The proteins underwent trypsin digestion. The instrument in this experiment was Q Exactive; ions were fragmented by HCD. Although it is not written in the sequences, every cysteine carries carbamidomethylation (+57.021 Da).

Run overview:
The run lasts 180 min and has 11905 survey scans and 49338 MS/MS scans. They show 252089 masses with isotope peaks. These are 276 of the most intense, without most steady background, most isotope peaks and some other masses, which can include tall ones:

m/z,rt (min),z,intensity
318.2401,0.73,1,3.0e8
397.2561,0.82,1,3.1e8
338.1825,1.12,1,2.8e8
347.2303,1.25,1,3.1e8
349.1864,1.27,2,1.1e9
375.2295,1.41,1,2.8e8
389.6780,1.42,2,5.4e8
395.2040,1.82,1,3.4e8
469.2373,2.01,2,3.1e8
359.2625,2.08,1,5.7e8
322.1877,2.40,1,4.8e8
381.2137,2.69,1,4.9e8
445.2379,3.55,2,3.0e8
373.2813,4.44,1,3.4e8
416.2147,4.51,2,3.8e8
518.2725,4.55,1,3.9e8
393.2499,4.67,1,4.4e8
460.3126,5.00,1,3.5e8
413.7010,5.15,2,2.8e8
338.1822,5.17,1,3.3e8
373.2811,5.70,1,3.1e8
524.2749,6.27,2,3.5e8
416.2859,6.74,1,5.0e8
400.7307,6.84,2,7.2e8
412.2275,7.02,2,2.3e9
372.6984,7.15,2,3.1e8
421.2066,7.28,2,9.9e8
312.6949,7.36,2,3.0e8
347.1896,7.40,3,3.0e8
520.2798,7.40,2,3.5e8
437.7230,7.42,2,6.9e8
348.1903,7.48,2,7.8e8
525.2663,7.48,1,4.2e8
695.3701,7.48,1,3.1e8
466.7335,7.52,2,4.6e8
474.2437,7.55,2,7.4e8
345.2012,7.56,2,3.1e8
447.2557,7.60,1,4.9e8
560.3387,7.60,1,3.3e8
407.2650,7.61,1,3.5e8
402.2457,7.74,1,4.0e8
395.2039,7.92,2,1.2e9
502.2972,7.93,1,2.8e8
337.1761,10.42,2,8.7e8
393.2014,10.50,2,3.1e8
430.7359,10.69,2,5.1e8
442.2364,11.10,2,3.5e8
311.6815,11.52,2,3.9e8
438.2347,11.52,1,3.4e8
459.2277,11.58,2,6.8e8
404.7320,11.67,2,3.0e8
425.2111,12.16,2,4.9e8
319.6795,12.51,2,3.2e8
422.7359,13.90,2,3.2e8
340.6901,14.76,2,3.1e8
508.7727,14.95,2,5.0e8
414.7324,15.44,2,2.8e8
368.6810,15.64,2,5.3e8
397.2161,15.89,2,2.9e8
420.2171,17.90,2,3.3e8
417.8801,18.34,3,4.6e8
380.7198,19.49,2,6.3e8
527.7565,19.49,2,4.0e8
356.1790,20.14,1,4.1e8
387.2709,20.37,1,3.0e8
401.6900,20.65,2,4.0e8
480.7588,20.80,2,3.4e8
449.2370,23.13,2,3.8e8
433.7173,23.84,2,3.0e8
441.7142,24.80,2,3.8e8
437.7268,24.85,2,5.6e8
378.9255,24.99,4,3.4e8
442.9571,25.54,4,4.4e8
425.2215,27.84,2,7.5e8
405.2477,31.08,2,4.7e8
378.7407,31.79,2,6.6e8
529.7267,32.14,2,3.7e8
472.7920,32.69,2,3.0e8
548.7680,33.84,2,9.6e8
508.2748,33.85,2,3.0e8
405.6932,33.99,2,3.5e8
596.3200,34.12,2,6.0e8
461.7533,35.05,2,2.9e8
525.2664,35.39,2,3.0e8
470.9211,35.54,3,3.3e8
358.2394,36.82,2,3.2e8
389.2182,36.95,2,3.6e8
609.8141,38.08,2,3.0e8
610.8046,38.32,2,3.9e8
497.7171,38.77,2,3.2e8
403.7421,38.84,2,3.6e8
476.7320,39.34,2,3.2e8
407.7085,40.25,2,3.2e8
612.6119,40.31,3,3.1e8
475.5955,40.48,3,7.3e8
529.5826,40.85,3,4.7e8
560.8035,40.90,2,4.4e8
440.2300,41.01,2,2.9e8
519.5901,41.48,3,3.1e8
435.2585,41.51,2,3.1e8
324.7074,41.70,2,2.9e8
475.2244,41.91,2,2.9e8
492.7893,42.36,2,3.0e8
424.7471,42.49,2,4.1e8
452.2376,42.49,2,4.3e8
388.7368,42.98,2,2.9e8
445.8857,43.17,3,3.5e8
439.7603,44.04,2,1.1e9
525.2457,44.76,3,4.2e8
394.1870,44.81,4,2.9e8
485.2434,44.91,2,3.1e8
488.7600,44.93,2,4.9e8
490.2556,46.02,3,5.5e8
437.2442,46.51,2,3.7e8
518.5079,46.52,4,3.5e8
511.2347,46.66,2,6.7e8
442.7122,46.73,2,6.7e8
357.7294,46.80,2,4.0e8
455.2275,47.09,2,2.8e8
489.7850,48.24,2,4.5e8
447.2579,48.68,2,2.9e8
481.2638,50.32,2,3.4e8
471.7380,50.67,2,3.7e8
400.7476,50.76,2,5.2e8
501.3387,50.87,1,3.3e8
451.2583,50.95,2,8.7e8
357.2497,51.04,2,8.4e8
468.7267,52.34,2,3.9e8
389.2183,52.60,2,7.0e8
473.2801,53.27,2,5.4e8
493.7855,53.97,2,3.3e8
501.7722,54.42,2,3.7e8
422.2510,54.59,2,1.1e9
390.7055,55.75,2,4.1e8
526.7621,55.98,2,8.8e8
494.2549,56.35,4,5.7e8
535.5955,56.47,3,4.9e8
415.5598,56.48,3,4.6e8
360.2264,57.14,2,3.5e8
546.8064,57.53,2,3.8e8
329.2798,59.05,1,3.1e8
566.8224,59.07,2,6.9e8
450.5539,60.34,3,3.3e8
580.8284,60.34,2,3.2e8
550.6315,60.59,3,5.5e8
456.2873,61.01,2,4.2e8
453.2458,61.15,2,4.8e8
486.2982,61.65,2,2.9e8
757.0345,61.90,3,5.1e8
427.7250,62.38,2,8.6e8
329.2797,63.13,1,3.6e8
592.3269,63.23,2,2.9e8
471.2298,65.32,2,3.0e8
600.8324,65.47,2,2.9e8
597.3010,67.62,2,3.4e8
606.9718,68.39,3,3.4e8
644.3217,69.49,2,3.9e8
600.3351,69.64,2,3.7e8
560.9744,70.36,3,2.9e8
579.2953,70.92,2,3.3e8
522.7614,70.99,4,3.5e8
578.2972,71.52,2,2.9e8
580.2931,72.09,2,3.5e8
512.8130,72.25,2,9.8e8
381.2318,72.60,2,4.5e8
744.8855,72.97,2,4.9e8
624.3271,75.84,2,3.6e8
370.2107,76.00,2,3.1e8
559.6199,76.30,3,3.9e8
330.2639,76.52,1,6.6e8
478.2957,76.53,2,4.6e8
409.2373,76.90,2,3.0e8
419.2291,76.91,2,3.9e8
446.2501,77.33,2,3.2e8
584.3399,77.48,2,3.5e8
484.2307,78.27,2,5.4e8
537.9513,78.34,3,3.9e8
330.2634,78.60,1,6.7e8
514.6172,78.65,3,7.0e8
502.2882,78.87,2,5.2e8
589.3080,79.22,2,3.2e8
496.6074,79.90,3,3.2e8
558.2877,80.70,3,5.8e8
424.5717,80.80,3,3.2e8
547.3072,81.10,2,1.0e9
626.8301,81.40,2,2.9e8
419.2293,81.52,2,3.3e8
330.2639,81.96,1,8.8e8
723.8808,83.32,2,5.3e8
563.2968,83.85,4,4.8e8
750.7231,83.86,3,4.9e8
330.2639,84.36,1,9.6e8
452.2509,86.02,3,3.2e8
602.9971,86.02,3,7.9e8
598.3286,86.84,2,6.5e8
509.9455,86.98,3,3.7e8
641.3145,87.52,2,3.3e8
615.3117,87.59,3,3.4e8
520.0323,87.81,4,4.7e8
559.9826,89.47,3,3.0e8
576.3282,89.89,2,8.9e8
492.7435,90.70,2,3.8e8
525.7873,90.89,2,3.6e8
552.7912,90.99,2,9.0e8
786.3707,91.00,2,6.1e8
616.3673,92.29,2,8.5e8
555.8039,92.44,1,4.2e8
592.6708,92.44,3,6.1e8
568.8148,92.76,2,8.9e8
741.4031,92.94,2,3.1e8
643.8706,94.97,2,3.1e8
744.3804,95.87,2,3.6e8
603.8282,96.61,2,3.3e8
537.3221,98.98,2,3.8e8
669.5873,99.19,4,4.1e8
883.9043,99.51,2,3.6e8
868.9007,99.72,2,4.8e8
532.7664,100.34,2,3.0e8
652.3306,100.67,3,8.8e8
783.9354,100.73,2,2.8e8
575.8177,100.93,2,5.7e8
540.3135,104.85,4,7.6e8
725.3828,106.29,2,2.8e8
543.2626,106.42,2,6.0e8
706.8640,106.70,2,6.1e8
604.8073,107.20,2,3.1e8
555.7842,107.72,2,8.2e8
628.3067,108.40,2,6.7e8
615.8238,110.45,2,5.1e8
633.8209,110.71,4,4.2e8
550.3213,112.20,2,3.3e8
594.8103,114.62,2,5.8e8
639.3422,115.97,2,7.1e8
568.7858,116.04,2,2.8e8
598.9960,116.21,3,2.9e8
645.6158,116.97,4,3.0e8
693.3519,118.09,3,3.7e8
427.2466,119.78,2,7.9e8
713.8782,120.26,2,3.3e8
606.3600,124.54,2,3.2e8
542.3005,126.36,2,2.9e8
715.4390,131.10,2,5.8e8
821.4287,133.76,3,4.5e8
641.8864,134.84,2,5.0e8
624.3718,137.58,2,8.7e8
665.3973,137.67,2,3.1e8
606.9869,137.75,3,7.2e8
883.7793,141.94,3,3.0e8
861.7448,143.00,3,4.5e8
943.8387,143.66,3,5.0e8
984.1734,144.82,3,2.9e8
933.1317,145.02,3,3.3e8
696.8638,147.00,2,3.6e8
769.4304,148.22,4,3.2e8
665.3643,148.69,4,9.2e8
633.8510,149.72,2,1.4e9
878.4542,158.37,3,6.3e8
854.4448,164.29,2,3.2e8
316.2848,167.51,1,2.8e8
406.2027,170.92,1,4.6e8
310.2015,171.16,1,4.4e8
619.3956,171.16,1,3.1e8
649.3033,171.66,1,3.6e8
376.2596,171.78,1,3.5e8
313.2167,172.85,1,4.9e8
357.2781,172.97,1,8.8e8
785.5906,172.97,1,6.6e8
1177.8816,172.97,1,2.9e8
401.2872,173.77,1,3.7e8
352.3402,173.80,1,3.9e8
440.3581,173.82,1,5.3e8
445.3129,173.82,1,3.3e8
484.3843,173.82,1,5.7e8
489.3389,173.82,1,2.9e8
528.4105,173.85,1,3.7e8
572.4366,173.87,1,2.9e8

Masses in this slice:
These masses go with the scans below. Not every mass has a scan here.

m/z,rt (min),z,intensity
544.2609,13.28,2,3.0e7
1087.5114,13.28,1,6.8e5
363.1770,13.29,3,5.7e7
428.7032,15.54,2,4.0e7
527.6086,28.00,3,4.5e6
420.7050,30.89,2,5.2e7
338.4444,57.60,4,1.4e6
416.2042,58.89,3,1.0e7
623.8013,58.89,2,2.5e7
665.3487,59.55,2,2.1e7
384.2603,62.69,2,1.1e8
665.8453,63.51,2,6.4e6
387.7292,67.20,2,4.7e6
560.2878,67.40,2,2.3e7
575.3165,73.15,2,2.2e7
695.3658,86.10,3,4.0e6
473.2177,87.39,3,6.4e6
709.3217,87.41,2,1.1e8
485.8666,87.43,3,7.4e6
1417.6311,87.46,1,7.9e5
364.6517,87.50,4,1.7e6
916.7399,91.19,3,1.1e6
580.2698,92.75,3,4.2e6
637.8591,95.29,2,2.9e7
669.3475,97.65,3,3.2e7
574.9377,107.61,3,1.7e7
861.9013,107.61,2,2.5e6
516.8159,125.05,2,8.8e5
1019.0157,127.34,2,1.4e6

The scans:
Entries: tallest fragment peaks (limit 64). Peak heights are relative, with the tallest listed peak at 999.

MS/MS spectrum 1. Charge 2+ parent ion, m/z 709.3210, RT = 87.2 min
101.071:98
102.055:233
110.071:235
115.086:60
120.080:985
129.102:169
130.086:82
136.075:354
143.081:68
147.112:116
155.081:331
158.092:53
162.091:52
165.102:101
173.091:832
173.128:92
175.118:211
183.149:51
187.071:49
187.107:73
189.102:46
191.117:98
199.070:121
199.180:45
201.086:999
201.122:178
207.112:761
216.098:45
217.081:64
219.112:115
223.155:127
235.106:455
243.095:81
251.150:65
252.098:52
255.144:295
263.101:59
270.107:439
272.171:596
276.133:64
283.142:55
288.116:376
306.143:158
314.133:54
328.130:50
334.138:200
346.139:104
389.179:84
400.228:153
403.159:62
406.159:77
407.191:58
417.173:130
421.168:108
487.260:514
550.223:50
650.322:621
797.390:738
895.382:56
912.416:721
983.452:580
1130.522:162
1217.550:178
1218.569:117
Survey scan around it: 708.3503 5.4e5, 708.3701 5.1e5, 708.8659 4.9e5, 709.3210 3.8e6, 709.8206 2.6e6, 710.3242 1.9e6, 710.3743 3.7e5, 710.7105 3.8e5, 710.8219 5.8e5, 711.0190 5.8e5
Match: AESFADFYSQPR
How sure: 0.99
Competing matches: none in contention
Fragment matches: y1 +R at 175.118; y2 +P at 272.171; y3 +Q at 400.228; y4 +S at 487.260; y5 +Y at 650.322; y6 +F at 797.390; y7 +D at 912.416; y8 +A at 983.452; y9 +F at 1130.522; y10 +S at 1217.550; b2 +AE at 201.086; b3 +S at 288.116; y1-NH3 at 158.092; y2-NH3 at 255.144; y7-NH3 at 895.382; b3-H2O at 270.107; b4-H2O at 417.173; a2 at 173.091; AD internal at 187.071; FA-CO internal at 191.117; ES-H2O internal at 199.070; SF-CO internal at 207.112; SQ internal at 216.098; ES internal at 217.081; FA internal at 219.112; SF internal at 235.106; DF internal at 263.101; SFA internal at 306.143; FAD internal at 334.138; SFAD internal at 421.168; immonium Q at 101.071; immonium E at 102.055; immonium F at 120.080; immonium Y at 136.075

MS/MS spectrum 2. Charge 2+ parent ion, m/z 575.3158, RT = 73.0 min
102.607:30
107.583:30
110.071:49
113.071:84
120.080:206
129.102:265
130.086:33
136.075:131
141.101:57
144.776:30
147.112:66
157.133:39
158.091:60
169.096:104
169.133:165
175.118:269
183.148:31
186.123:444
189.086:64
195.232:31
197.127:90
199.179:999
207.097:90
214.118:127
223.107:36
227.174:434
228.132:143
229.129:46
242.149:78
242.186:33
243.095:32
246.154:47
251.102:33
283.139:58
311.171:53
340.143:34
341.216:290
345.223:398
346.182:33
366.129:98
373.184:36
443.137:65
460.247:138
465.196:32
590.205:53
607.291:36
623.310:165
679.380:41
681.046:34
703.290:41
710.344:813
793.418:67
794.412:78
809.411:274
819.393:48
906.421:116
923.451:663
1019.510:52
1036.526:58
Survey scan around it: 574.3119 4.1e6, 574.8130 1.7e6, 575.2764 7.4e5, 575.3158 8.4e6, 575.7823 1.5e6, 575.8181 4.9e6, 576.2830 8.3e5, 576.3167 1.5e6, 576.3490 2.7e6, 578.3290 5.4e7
Match: LLNVSYDVAR
How sure: 0.99
Competing matches: none in contention
Fragment matches: y1 +R at 175.118; y2 +A at 246.154; y3 +V at 345.223; y4 +D at 460.247; y5 +Y at 623.310; y6 +S at 710.344; y7 +V at 809.411; y8 +N at 923.451; y9 +L at 1036.526; b2 +LL at 227.174; b3 +N at 341.216; y1-NH3 at 158.091; y2-NH3 at 229.129; y8-NH3 at 906.421; y9-NH3 at 1019.510; a2 at 199.179; NV-CO internal at 186.123; NV internal at 214.118; SY-CO internal at 223.107; LN internal at 228.132; SY internal at 251.102; SYD internal at 366.129; VSYD internal at 465.196; immonium Y at 136.075

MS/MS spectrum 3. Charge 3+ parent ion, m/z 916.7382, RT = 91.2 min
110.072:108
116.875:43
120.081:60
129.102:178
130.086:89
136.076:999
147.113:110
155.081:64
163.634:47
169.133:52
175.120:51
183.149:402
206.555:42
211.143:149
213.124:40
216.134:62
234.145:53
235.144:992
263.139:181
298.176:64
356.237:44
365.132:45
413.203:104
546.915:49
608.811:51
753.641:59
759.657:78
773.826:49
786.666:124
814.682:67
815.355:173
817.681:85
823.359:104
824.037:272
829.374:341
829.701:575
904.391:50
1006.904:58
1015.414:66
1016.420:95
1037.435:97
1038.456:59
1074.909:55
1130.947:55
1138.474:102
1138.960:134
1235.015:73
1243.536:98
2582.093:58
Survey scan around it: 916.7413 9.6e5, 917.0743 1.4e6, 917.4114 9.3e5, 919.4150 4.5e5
Match: unknown

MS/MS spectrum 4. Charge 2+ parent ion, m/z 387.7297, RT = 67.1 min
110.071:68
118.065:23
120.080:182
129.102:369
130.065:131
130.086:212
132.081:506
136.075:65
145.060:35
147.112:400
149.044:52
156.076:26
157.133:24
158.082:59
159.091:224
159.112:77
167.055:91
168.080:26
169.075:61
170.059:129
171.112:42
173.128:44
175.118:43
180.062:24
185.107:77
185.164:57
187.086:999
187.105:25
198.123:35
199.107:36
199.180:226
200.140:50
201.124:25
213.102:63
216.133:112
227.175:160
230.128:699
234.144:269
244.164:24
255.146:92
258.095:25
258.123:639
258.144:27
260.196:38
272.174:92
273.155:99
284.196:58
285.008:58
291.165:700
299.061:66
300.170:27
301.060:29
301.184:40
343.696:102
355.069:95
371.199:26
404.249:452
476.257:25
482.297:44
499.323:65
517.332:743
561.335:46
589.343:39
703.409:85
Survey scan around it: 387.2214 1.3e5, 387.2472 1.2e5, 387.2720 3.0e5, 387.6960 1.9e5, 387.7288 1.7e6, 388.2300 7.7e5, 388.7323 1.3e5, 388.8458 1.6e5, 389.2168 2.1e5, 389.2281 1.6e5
Match: AWIGLSK
How sure: 0.85
Competing matches: something unlisted, probability 0.15
Fragment matches: y1 +K at 147.112; y2 +S at 234.144; y4 +GL at 404.249; y5 +I at 517.332; y6 +W at 703.409; b2 +AW at 258.123; y1-H2O at 129.102; y1-NH3 at 130.086; y2-H2O at 216.133; y5-H2O at 499.323; y6-NH3++ at 343.696; a2 at 230.128; IG internal at 171.112; LS-CO internal at 173.128; LS internal at 201.124; GLS internal at 258.144; WI-CO internal at 272.174; IGL internal at 284.196; WI internal at 300.170; immonium W at 159.091

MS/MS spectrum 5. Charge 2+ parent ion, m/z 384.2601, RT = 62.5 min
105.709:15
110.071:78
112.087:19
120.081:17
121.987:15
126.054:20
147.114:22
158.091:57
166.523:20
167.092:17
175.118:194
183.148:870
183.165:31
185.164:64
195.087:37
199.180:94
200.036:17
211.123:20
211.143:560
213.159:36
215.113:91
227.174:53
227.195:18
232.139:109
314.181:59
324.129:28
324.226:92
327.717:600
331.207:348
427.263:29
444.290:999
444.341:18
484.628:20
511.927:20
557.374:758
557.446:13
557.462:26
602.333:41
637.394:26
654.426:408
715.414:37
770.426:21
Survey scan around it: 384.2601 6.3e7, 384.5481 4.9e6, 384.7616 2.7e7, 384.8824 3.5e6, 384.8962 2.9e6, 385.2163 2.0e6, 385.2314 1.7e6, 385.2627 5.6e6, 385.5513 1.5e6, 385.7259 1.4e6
Match: IPLIVGR
How sure: 0.99
Competing matches: none in contention
Fragment matches: y1 +R at 175.118; y2 +G at 232.139; y3 +V at 331.207; y4 +I at 444.290; y5 +L at 557.374; y6 +P at 654.426; y6++ at 327.717; b2 +IP at 211.143; b3 +L at 324.226; y1-NH3 at 158.091; y2-NH3 at 215.113; y3-NH3 at 314.181; y4-NH3 at 427.263; y6-NH3 at 637.394; a2 at 183.148; IV-CO internal at 185.164; LI-CO internal at 199.180; IV internal at 213.159; LI internal at 227.174; immonium R-NH3 at 112.087

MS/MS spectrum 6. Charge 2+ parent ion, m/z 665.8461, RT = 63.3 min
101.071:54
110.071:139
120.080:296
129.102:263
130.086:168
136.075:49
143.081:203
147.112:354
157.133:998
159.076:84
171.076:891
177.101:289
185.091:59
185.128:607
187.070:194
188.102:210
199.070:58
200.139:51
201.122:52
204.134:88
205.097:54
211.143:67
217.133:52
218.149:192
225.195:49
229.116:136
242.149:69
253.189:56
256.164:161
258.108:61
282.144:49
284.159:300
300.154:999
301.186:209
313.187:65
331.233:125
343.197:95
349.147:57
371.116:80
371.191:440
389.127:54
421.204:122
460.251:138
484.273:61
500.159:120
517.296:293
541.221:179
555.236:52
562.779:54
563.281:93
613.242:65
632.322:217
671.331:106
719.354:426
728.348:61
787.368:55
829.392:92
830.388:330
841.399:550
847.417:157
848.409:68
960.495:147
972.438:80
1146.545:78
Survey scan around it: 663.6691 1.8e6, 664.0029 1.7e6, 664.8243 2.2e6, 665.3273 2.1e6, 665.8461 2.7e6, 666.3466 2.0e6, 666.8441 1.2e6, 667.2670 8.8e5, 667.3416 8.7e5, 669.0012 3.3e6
Match: ALDALQSN(deam)GELAK
How sure: 0.99
Competing matches: none in contention
Fragment matches: y1 +K at 147.112; y2 +A at 218.149; y3 +L at 331.233; y5 +GE at 517.296; y6 +N(deam) at 632.322; y7 +S at 719.354; y8 +Q at 847.417; y9 +L at 960.495; b2 +AL at 185.128; b3 +D at 300.154; b4 +A at 371.191; b5 +L at 484.273; y1-H2O at 129.102; y1-NH3 at 130.086; y2-H2O at 200.139; y2-NH3 at 201.122; y8-NH3 at 830.388; b3-H2O at 282.144; a2 at 157.133; a4 at 343.197; DA-CO internal at 159.076; DA internal at 187.070; LD internal at 229.116; LQ internal at 242.149; ALQ internal at 313.187; SN(deam)GE internal at 389.127; immonium Q at 101.071

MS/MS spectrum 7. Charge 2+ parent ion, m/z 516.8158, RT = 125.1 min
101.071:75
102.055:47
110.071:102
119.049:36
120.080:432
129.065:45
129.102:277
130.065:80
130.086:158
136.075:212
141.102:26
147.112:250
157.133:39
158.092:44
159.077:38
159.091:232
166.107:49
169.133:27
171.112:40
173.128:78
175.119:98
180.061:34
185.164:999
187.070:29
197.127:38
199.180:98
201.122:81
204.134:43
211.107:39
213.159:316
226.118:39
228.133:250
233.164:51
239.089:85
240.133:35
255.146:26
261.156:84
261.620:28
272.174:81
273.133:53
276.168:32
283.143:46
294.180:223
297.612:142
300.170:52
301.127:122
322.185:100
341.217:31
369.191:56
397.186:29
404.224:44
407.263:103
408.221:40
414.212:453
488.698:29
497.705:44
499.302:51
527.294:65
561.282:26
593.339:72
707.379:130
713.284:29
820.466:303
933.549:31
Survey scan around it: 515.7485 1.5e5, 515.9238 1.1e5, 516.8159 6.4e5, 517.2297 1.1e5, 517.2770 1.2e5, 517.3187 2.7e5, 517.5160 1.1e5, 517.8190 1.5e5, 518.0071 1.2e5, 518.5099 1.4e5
Match: VIINWIFK
How sure: 0.99
Competing matches: none in contention
Fragment matches: y1 +K at 147.112; y2 +F at 294.180; y3 +I at 407.263; y4 +W at 593.339; y5 +N at 707.379; y6 +I at 820.466; y7 +I at 933.549; b2 +VI at 213.159; y1-H2O at 129.102; y1-NH3 at 130.086; y2-H2O at 276.168; a2 at 185.164; IN internal at 228.133; IF-CO internal at 233.164; IF internal at 261.156; WI-CO internal at 272.174; NW-CO internal at 273.133; WI internal at 300.170; NW internal at 301.127; IIN internal at 341.217; INW internal at 414.212; IINW internal at 527.294; NWIF internal at 561.282; immonium F at 120.080; immonium W at 159.091

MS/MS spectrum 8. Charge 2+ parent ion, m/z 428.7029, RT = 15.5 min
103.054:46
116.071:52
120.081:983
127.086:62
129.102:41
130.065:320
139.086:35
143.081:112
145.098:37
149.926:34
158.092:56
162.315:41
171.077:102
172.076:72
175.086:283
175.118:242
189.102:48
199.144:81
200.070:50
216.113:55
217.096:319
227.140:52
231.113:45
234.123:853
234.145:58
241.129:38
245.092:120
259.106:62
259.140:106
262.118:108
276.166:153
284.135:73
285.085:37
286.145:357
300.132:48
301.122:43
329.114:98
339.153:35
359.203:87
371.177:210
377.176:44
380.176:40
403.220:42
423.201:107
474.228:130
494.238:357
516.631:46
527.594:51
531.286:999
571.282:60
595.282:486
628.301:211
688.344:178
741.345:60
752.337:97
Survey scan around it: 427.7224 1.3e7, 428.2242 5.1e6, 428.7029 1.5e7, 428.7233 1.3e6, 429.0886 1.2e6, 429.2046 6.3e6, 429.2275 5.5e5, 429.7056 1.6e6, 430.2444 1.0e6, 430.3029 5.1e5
Match: NFTAM(ox)TR
How sure: 0.99
Competing matches: none in contention
Fragment matches: y1 +R at 175.118; y2 +T at 276.166; y3 +M(ox) at 423.201; y4 +A at 494.238; y5 +T at 595.282; b2 +NF at 262.118; y1-NH3 at 158.092; y2-NH3 at 259.140; y3-CH4SO at 359.203; y5-CH4SO at 531.286; b2-NH3 at 245.092; a2 at 234.123; immonium F at 120.081

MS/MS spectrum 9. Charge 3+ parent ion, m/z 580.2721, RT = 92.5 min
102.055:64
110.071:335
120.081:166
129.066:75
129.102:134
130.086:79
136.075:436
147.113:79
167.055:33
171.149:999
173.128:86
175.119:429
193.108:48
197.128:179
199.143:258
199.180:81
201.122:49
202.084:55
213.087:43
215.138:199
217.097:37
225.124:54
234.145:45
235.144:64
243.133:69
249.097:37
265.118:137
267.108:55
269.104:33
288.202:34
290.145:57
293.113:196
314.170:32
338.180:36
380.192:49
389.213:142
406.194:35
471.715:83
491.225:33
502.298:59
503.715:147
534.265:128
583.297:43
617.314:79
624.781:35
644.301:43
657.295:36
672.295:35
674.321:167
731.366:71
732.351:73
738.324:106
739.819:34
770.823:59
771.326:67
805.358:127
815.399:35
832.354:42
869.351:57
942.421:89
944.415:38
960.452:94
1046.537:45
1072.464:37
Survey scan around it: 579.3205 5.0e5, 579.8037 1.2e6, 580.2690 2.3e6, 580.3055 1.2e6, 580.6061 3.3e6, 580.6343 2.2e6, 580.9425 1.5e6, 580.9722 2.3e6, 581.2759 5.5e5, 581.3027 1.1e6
Match: VVYELEHMGM(ox)PFDR
How sure: 0.95
Competing matches: none in contention
Fragment matches: y1 +R at 175.119; y2 +D at 290.145; y4 +PF at 534.265; y6 +GM(ox) at 738.324; y7 +M at 869.351; y8++ +H at 503.715; y10++ +LE at 624.781; y12++ +YE at 770.823; b2 +VV at 199.143; y6-CH4SO at 674.321; y8-CH4SO at 942.421; y8-CH4SO++ at 471.715; a2 at 171.149; EL-CO internal at 215.138; EL-H2O internal at 225.124; EL internal at 243.133; EH-H2O internal at 249.097; YE-CO internal at 265.118; EH internal at 267.108; HM internal at 269.104; YE internal at 293.113; LEH internal at 380.192; YEL internal at 406.194; immonium E at 102.055; immonium H at 110.071; immonium F at 120.081; immonium Y at 136.075; y12++ isotope at 771.326

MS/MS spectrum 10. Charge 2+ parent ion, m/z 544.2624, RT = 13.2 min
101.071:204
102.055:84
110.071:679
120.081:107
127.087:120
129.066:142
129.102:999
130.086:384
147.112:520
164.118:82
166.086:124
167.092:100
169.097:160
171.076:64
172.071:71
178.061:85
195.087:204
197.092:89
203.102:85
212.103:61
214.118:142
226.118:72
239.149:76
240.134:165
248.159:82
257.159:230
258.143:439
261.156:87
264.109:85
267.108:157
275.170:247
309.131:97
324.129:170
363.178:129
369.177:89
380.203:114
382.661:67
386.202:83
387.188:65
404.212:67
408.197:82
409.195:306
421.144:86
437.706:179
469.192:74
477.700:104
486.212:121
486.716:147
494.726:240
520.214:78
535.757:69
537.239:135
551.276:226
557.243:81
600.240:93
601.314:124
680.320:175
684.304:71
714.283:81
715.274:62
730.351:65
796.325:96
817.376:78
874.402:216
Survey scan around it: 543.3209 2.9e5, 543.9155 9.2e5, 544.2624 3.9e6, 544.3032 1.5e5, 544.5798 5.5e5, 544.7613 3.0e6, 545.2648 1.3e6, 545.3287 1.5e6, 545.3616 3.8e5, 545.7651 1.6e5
Match: VNGHEFEQK
How sure: 0.99
Competing matches: none in contention
Fragment matches: y1 +K at 147.112; y2 +Q at 275.170; y3 +E at 404.212; y4 +F at 551.276; y5 +E at 680.320; y6 +H at 817.376; y6++ at 409.195; y7 +G at 874.402; y7++ at 437.706; y8++ +N at 494.726; b2 +VN at 214.118; b4 +GH at 408.197; b5 +E at 537.239; b6 +F at 684.304; y1-H2O at 129.102; y1-NH3 at 130.086; y2-H2O at 257.159; y2-NH3 at 258.143; y3-H2O at 386.202; y3-NH3 at 387.188; y8-NH3++ at 486.212; b2-NH3 at 197.092; b5-NH3 at 520.214; b7-NH3 at 796.325; a4 at 380.203; GH-CO internal at 167.092; NG internal at 172.071; GH internal at 195.087; HE internal at 267.108; NGH internal at 309.131; GHE internal at 324.129; immonium Q at 101.071; immonium E at 102.055; immonium H at 110.071; immonium F at 120.081; y8-NH3++ isotope at 486.716

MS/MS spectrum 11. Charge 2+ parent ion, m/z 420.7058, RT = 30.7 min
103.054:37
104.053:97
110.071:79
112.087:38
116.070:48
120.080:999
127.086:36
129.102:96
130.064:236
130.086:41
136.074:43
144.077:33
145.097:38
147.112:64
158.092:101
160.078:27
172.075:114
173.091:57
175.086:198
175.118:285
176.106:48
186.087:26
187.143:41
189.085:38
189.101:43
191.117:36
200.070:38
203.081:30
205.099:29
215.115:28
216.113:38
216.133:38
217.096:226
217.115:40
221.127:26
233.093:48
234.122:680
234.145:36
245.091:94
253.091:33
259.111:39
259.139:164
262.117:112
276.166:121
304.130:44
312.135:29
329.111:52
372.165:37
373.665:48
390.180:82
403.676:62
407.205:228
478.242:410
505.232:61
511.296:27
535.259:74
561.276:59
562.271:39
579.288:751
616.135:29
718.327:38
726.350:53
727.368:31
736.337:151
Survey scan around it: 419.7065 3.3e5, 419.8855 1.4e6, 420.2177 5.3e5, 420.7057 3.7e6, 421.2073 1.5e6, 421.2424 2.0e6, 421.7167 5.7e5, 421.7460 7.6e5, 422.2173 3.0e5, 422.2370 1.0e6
Relative to scan 8, this peptide measures about 15.99 Da lighter. The peaks in common include scan 8's b2, y1 and y2. Shifted by that mass: scan 8's y3 to 407.205, y4 to 478.242, y5 to 579.288.
Match: NFTAMTR
How sure: 0.99
Competing matches: none in contention
Fragment matches: y1 +R at 175.118; y2 +T at 276.166; y3 +M at 407.205; y4 +A at 478.242; y5 +T at 579.288; y6 +F at 726.350; b2 +NF at 262.117; y1-NH3 at 158.092; y2-NH3 at 259.139; y3-NH3 at 390.180; y5-H2O at 561.276; b2-NH3 at 245.091; a2 at 234.122; TA-CO internal at 145.097; TA internal at 173.091; MT-CO internal at 205.099; MT internal at 233.093; TAM internal at 304.130; immonium M at 104.053; immonium R-NH3 at 112.087; immonium F at 120.080

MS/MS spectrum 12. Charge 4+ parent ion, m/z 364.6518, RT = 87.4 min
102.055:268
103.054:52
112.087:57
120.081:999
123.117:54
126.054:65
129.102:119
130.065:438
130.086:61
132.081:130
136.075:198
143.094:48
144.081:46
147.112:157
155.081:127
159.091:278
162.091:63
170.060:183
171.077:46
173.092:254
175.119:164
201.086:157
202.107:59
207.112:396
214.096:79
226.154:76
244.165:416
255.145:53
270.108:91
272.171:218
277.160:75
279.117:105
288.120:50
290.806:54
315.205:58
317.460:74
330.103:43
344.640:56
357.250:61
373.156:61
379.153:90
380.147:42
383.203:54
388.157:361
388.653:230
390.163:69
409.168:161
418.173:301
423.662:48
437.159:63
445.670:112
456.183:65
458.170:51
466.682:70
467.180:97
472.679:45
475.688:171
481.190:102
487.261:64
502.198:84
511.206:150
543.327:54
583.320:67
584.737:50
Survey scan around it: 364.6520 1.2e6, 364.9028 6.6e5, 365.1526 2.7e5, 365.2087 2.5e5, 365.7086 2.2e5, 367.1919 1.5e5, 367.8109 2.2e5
Match: unidentified

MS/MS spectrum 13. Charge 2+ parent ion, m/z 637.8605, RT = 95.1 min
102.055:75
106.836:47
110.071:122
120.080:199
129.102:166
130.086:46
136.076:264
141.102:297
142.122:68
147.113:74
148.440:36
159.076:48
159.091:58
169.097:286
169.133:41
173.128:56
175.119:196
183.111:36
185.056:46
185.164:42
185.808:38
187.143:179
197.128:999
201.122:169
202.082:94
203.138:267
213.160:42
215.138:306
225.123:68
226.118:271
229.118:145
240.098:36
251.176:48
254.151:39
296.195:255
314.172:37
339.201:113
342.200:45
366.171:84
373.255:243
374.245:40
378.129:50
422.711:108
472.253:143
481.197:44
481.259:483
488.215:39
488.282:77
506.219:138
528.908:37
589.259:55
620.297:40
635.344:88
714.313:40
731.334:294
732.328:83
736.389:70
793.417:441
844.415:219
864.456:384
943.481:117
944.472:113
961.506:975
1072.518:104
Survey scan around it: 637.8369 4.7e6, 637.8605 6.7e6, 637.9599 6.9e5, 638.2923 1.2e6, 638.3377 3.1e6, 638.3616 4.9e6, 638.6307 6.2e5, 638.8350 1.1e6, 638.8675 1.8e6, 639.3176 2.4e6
Match: ITVPAGTFDVVR
How sure: 0.99
Competing matches: none in contention
Fragment matches: y1 +R at 175.119; y3 +VV at 373.255; y4 +D at 488.282; y5 +F at 635.344; y6 +T at 736.389; y7 +G at 793.417; y8 +A at 864.456; y9 +P at 961.506; y9++ at 481.259; b2 +IT at 215.138; y9-NH3 at 944.472; y9-H2O++ at 472.253; b2-H2O at 197.128; b3-H2O at 296.195; a2 at 187.143; PA-CO internal at 141.102; GT internal at 159.076; PA internal at 169.097; TV-CO internal at 173.128; TV-H2O internal at 183.111; TV internal at 201.122; PAG internal at 226.118; DVV internal at 314.172; PAGTFD internal at 589.259; immonium F at 120.080

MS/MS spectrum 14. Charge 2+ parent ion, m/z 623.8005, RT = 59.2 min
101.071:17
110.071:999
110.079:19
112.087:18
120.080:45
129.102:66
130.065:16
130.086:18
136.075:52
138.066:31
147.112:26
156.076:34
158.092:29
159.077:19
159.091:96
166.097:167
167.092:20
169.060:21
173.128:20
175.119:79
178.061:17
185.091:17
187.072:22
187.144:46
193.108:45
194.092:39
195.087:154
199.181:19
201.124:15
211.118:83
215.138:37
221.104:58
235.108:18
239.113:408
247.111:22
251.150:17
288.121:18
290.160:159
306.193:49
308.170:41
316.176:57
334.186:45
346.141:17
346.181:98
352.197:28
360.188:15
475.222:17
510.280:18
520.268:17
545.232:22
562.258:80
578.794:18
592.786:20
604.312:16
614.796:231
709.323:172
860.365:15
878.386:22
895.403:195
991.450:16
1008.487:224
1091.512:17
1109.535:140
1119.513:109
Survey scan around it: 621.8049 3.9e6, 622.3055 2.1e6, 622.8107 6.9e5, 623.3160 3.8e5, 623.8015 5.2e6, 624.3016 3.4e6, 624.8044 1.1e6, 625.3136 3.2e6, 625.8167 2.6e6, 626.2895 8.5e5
Match: HTLWFSEGNR
How sure: 0.99
Competing matches: none in contention
Fragment matches: y1 +R at 175.119; y3 +GN at 346.181; y4 +E at 475.222; y5 +S at 562.258; y6 +F at 709.323; y7 +W at 895.403; y8 +L at 1008.487; y9 +T at 1109.535; b2 +HT at 239.113; b3 +L at 352.197; y1-NH3 at 158.092; y5-NH3 at 545.232; b2-H2O at 221.104; b3-H2O at 334.186; b4-H2O at 520.268; a2 at 211.118; precursor-H2O++ at 614.796; EG-CO internal at 159.077; EG-H2O internal at 169.060; EG internal at 187.072; TL-CO internal at 187.144; TL internal at 215.138; FS internal at 235.108; immonium H at 110.071; immonium R-NH3 at 112.087; immonium F at 120.080; immonium W at 159.091

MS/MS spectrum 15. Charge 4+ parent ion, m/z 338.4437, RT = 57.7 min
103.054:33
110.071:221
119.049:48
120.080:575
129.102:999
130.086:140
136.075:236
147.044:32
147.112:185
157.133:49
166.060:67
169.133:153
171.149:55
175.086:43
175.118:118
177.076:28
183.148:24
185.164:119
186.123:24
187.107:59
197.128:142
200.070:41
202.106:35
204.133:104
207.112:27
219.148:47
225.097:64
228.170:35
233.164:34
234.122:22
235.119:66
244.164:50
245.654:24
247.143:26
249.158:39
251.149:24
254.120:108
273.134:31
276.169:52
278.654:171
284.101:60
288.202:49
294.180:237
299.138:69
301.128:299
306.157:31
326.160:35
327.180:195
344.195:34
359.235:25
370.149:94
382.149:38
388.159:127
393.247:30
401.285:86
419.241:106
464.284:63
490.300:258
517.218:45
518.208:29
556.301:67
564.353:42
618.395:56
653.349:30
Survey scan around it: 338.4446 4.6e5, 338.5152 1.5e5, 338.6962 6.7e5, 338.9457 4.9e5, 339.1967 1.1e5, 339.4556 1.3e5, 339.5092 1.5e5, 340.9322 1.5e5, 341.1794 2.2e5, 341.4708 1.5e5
Match: YHSFVVKPVFK
How sure: 0.99
Competing matches: none in contention
Fragment matches: y1 +K at 147.112; y2 +F at 294.180; y3 +V at 393.247; y3++ at 197.128; y4 +P at 490.300; y4++ at 245.654; y5 +K at 618.395; y6++ +V at 359.235; b2 +YH at 301.128; b3 +S at 388.159; y1-H2O at 129.102; y1-NH3 at 130.086; y2-H2O at 276.169; b3-H2O at 370.149; b4-H2O at 517.218; a2 at 273.134; FV-CO internal at 219.148; HS internal at 225.097; VK internal at 228.170; FV internal at 247.143; PVF internal at 344.195; immonium H at 110.071; immonium F at 120.080; immonium Y at 136.075

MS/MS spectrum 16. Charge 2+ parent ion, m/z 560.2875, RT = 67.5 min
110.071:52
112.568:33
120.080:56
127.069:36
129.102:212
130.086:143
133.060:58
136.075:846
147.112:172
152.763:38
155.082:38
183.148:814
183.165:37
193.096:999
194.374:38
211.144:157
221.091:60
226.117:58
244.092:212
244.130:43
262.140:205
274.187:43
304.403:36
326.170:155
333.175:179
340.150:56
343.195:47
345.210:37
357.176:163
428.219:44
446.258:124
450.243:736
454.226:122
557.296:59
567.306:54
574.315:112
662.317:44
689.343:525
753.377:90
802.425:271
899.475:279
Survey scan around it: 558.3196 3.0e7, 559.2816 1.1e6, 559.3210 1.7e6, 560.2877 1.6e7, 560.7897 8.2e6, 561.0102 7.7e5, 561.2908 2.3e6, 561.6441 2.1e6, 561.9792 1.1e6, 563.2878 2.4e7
Match: GYPIDQLADK
How sure: 0.99
Competing matches: none in contention
Fragment matches: y1 +K at 147.112; y2 +D at 262.140; y3 +A at 333.175; y4 +L at 446.258; y5 +Q at 574.315; y6 +D at 689.343; y7 +I at 802.425; y8 +P at 899.475; y8++ at 450.243; b2 +GY at 221.091; y1-H2O at 129.102; y1-NH3 at 130.086; y2-H2O at 244.130; y5-NH3 at 557.296; a2 at 193.096; PI-CO internal at 183.148; PI internal at 211.144; DQ internal at 244.092; PID internal at 326.170; IDQ internal at 357.176; PIDQ internal at 454.226; immonium Y at 136.075

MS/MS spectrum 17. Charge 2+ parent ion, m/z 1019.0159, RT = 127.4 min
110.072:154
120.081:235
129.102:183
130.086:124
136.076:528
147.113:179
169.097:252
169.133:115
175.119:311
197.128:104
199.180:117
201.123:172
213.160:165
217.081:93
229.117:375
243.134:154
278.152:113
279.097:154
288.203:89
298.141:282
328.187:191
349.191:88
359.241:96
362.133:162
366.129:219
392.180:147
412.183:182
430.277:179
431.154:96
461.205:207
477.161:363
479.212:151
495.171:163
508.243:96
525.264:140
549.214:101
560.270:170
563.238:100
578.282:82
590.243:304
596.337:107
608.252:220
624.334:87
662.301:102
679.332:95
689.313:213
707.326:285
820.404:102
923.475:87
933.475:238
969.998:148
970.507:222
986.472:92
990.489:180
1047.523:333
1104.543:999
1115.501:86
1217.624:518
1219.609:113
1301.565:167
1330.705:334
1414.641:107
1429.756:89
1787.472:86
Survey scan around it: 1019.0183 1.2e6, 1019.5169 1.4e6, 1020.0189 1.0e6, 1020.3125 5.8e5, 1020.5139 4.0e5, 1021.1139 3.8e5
Match: ESYDLVIIGGGPGGYEAAIR
How sure: 0.99
Competing matches: none in contention
Fragment matches: y1 +R at 175.119; y2 +I at 288.203; y3 +A at 359.241; y4 +A at 430.277; y10 at 990.489; y13 +IGG at 1217.624; y14 +I at 1330.705; y15 +V at 1429.756; b2 +ES at 217.081; b4 +YD at 495.171; b5 +L at 608.252; b6 +V at 707.326; b7 +I at 820.404; b8 +I at 933.475; b10 +GG at 1047.523; b11 +G at 1104.543; b3-H2O at 362.133; b4-H2O at 477.161; b5-H2O at 590.243; b6-H2O at 689.313; DL-CO internal at 201.123; LV internal at 213.160; DL internal at 229.117; YD internal at 279.097; DLV internal at 328.187; SYD internal at 366.129; YDL internal at 392.180; SYDL internal at 479.212; immonium Y at 136.076
Likely co-fragmented peptide: VPAENLLGEEGQGFTFAMK, 2+, precursor 1019.50. Ions: y1 at 147.113; b2 at 197.128; y2 at 278.152; y3 at 349.191; b6 at 624.334; b9 at 923.475; y9 at 986.472

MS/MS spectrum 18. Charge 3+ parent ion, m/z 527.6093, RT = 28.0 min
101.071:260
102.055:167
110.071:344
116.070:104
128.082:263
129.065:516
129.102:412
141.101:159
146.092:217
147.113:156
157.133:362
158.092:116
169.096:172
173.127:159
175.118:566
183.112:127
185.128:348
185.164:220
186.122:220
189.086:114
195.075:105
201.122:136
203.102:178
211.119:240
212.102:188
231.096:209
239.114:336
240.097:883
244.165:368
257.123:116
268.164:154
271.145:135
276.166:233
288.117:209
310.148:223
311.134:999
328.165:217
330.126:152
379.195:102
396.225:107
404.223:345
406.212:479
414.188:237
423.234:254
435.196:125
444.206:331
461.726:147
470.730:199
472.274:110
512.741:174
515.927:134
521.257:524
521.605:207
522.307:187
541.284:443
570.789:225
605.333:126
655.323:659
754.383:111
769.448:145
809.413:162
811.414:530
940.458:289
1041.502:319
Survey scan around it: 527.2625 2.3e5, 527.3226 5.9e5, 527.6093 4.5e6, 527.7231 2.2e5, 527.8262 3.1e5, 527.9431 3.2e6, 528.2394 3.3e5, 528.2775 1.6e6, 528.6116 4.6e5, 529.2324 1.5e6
Match: QQALVTEGVNHQTR
How sure: 0.99
Competing matches: none in contention
Fragment matches: y1 +R at 175.118; y2 +T at 276.166; y3 +Q at 404.223; y4 +H at 541.284; y4++ at 271.145; y5 +N at 655.323; y7 +GV at 811.414; y7++ at 406.212; y8 +E at 940.458; y8++ at 470.730; y9 +T at 1041.502; y9++ at 521.257; y10++ +V at 570.789; b2 +QQ at 257.123; y1-NH3 at 158.092; y8-H2O++ at 461.726; y9-NH3++ at 512.741; b2-H2O at 239.114; b2-NH3 at 240.097; b3-H2O at 310.148; b3-NH3 at 311.134; b4-H2O at 423.234; b5-H2O at 522.307; b8-H2O at 809.413; a1 at 101.071; precursor-H2O+++ at 521.605; AL-CO internal at 157.133; VT-CO internal at 173.127; VT-H2O internal at 183.112; AL internal at 185.128; VT internal at 201.122; TE-CO internal at 203.102; TE internal at 231.096; TEG internal at 288.117; immonium E at 102.055; immonium H at 110.071

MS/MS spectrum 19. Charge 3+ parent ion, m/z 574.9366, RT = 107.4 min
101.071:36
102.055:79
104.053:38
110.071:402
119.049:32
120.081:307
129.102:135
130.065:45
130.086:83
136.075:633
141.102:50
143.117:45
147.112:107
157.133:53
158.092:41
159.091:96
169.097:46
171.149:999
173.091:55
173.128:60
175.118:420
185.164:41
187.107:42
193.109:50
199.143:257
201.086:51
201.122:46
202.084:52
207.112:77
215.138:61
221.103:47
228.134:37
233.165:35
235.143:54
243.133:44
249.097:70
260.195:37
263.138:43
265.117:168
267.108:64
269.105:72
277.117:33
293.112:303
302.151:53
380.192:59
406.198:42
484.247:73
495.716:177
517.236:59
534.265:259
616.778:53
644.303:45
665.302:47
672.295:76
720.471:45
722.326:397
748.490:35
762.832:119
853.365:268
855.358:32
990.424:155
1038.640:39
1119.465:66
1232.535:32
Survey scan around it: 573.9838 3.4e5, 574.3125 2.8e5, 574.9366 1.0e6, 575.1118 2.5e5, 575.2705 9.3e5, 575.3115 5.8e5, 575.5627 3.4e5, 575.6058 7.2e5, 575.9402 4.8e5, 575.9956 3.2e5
Relative to scan 9, this peptide measures about 16.01 Da lighter. Recurring here: scan 9's b2, y1 and y4. Moved by the same mass, divided by the ion's charge: scan 9's y6 to 722.326, y8++ to 495.716, y10++ to 616.778, y12++ to 762.832.
Match: VVYELEHMGMPFDR
How sure: 0.99
Competing matches: none in contention
Fragment matches: y1 +R at 175.118; y4 +PFD at 534.265; y5 +M at 665.302; y6 +G at 722.326; y7 +M at 853.365; y8 +H at 990.424; y8++ at 495.716; y9 +E at 1119.465; y10++ +L at 616.778; y12++ +YE at 762.832; b2 +VV at 199.143; y1-NH3 at 158.092; y4-NH3 at 517.236; y11-H2O++ at 672.295; a2 at 171.149; EL-CO internal at 215.138; VY-CO internal at 235.143; EL internal at 243.133; EH-H2O internal at 249.097; VY internal at 263.138; YE-CO internal at 265.117; EH internal at 267.108; HM internal at 269.105; YE internal at 293.112; LEH internal at 380.192; YEL internal at 406.198; immonium E at 102.055; immonium M at 104.053; immonium H at 110.071; immonium F at 120.081; immonium Y at 136.075

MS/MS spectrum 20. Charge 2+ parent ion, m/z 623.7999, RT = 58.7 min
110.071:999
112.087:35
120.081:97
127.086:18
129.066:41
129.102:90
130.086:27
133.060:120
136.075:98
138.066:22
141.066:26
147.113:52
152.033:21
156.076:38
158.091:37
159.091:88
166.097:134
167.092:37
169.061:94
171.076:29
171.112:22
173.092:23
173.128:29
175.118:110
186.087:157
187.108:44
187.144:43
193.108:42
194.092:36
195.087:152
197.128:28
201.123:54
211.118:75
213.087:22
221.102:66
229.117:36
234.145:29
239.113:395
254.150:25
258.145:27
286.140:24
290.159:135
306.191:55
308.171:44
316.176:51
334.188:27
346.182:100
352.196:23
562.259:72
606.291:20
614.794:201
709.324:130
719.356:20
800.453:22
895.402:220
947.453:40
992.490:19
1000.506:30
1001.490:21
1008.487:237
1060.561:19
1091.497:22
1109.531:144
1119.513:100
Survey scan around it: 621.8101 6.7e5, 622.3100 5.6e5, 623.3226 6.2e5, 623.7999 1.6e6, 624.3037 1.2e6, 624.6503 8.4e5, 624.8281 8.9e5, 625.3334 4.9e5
Same precursor as scan 14. Recurring here: scan 14's b3, y1, y3, y5, y6, y7, y8 and y9.
Match: HTLWFSEGNR
How sure: 0.99
Competing matches: none in contention
Fragment matches: y1 +R at 175.118; y3 +GN at 346.182; y5 +SE at 562.259; y6 +F at 709.324; y7 +W at 895.402; y8 +L at 1008.487; y9 +T at 1109.531; b2 +HT at 239.113; b3 +L at 352.196; y1-NH3 at 158.091; b2-H2O at 221.102; b3-H2O at 334.188; a2 at 211.118; precursor-H2O++ at 614.794; immonium H at 110.071; immonium R-NH3 at 112.087; immonium F at 120.081; immonium W at 159.091

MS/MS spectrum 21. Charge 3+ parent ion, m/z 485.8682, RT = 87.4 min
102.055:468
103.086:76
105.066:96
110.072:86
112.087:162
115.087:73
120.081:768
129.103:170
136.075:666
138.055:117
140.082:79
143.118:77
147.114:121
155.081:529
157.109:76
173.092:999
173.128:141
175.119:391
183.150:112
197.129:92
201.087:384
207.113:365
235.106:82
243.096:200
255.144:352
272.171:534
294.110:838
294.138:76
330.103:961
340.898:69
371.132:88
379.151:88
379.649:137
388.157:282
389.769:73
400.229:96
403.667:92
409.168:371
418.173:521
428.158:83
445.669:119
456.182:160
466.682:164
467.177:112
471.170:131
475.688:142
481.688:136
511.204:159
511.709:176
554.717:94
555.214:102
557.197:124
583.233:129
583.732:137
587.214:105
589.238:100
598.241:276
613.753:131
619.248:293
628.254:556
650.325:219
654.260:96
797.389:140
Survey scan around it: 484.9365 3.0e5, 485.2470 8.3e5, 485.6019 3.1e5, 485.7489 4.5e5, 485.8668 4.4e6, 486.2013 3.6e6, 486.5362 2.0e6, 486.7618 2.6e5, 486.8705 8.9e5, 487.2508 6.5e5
Compared with scan 1, the neutral mass is about 37.96 Da heavier. Shared peaks include that scan's b2, y1, y2, y3, y5 and y6.
Match: AESFADFYSQPR plus a potassium ion in place of a proton (+37.956 Da), site not determined
How sure: 0.90
Competing matches: none in contention
Fragment matches: y1 +R at 175.119; y2 +P at 272.171; y3 +Q at 400.229; y5 +YS at 650.325; y6 +F at 797.389; y7++ +D(k) at 475.688; y8++ +A at 511.204; y10++ +SF at 628.254; b2 +AE at 201.087; y1-H2O at 157.109; y2-NH3 at 255.144; y7-H2O++ at 466.682; y7-NH3++ at 467.177; y10-H2O++ at 619.248; a2 at 173.092; SF-CO internal at 207.113; SF internal at 235.106; immonium E at 102.055; immonium R-NH3 at 112.087; immonium F at 120.081; immonium Y at 136.075; y8++ isotope at 511.709

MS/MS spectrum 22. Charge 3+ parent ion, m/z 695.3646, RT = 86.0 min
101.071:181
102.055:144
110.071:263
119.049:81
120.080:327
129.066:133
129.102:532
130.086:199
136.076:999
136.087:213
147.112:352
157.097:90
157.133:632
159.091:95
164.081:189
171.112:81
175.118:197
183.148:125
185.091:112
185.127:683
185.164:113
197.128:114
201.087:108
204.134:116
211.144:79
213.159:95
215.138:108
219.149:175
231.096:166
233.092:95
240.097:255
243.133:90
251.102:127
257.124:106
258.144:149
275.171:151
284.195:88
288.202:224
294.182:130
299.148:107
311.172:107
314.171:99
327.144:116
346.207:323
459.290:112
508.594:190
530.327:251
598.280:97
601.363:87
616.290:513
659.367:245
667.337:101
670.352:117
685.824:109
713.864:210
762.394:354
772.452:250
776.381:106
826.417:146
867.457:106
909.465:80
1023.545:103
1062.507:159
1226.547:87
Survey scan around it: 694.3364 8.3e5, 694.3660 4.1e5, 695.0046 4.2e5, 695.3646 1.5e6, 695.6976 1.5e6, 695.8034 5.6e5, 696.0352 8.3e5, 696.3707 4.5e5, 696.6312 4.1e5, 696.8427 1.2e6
Match: KAESAEPLTEQQLEALAQK
How sure: 0.99
Competing matches: none in contention
Fragment matches: y1 +K at 147.112; y2 +Q at 275.171; y3 +A at 346.207; y4 +L at 459.290; y5 +A at 530.327; y6 +E at 659.367; y7 +L at 772.452; b6 at 616.290; y1-H2O at 129.102; y1-NH3 at 130.086; y2-NH3 at 258.144; b3-H2O at 311.172; b6-H2O at 598.280; b9-H2O at 909.465; LEA internal at 314.171; immonium Q at 101.071; immonium E at 102.055

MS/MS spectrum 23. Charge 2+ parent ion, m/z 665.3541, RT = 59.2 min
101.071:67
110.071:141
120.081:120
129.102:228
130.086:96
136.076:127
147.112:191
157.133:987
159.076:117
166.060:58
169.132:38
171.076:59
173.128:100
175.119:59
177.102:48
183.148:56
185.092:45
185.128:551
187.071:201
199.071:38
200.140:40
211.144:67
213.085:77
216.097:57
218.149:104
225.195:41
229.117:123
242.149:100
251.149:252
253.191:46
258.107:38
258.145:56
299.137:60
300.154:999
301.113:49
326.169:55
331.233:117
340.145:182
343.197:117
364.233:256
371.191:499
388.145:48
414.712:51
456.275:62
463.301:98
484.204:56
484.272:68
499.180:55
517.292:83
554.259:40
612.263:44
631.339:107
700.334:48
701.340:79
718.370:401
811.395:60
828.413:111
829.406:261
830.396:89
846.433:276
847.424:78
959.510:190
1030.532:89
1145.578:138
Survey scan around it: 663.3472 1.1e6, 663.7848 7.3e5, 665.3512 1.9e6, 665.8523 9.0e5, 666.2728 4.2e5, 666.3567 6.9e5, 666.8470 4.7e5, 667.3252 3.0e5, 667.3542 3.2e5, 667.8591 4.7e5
Relative to scan 6, this peptide measures about 0.98 Da lighter. The peaks in common include scan 6's b2, b3, b4, b5, y1, y2, y3 and y5. Shifted by that mass: scan 6's y6 to 631.339, y7 to 718.370, y8 to 846.433, y9 to 959.510.
Match: ALDALQSNGELAK
How sure: 0.99
Competing matches: none in contention
Fragment matches: y1 +K at 147.112; y2 +A at 218.149; y3 +L at 331.233; y5 +GE at 517.292; y6 +N at 631.339; y7 +S at 718.370; y8 +Q at 846.433; y9 +L at 959.510; y11 +DA at 1145.578; b2 +AL at 185.128; b3 +D at 300.154; b4 +A at 371.191; b5 +L at 484.272; y1-H2O at 129.102; y1-NH3 at 130.086; y2-H2O at 200.140; y7-NH3 at 701.340; y8-H2O at 828.413; y8-NH3 at 829.406; y8-H2O++ at 414.712; a2 at 157.133; a4 at 343.197; DA-CO internal at 159.076; DA internal at 187.071; QS internal at 216.097; LD internal at 229.117; LQ internal at 242.149; NGE internal at 301.113; SNGE internal at 388.145; immonium Q at 101.071

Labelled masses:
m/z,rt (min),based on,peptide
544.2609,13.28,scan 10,VNGHEFEQK
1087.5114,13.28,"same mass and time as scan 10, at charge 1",VNGHEFEQK
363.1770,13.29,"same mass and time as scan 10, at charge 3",VNGHEFEQK
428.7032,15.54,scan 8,NFTAM(ox)TR
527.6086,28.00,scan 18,QQALVTEGVNHQTR
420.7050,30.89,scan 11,NFTAMTR
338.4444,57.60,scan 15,YHSFVVKPVFK
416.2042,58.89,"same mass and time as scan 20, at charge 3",HTLWFSEGNR
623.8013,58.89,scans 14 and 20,HTLWFSEGNR
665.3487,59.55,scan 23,ALDALQSNGELAK
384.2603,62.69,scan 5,IPLIVGR
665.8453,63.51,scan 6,ALDALQSN(deam)GELAK
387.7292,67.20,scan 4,AWIGLSK
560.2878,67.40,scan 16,GYPIDQLADK
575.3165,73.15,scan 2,LLNVSYDVAR
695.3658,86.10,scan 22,KAESAEPLTEQQLEALAQK
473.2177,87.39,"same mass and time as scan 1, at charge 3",AESFADFYSQPR
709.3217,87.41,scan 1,AESFADFYSQPR
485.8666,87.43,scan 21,AESFADFYSQPR + a potassium ion in place of a proton (+37.956 Da) (site open)
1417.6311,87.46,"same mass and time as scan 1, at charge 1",AESFADFYSQPR
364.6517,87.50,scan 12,unknown
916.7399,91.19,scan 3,unknown
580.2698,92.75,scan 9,VVYELEHMGM(ox)PFDR
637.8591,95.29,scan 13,ITVPAGTFDVVR
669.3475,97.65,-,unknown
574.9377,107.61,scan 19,VVYELEHMGMPFDR
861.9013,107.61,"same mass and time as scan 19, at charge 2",VVYELEHMGMPFDR
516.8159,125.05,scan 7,VIINWIFK
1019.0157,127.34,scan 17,ESYDLVIIGGGPGGYEAAIR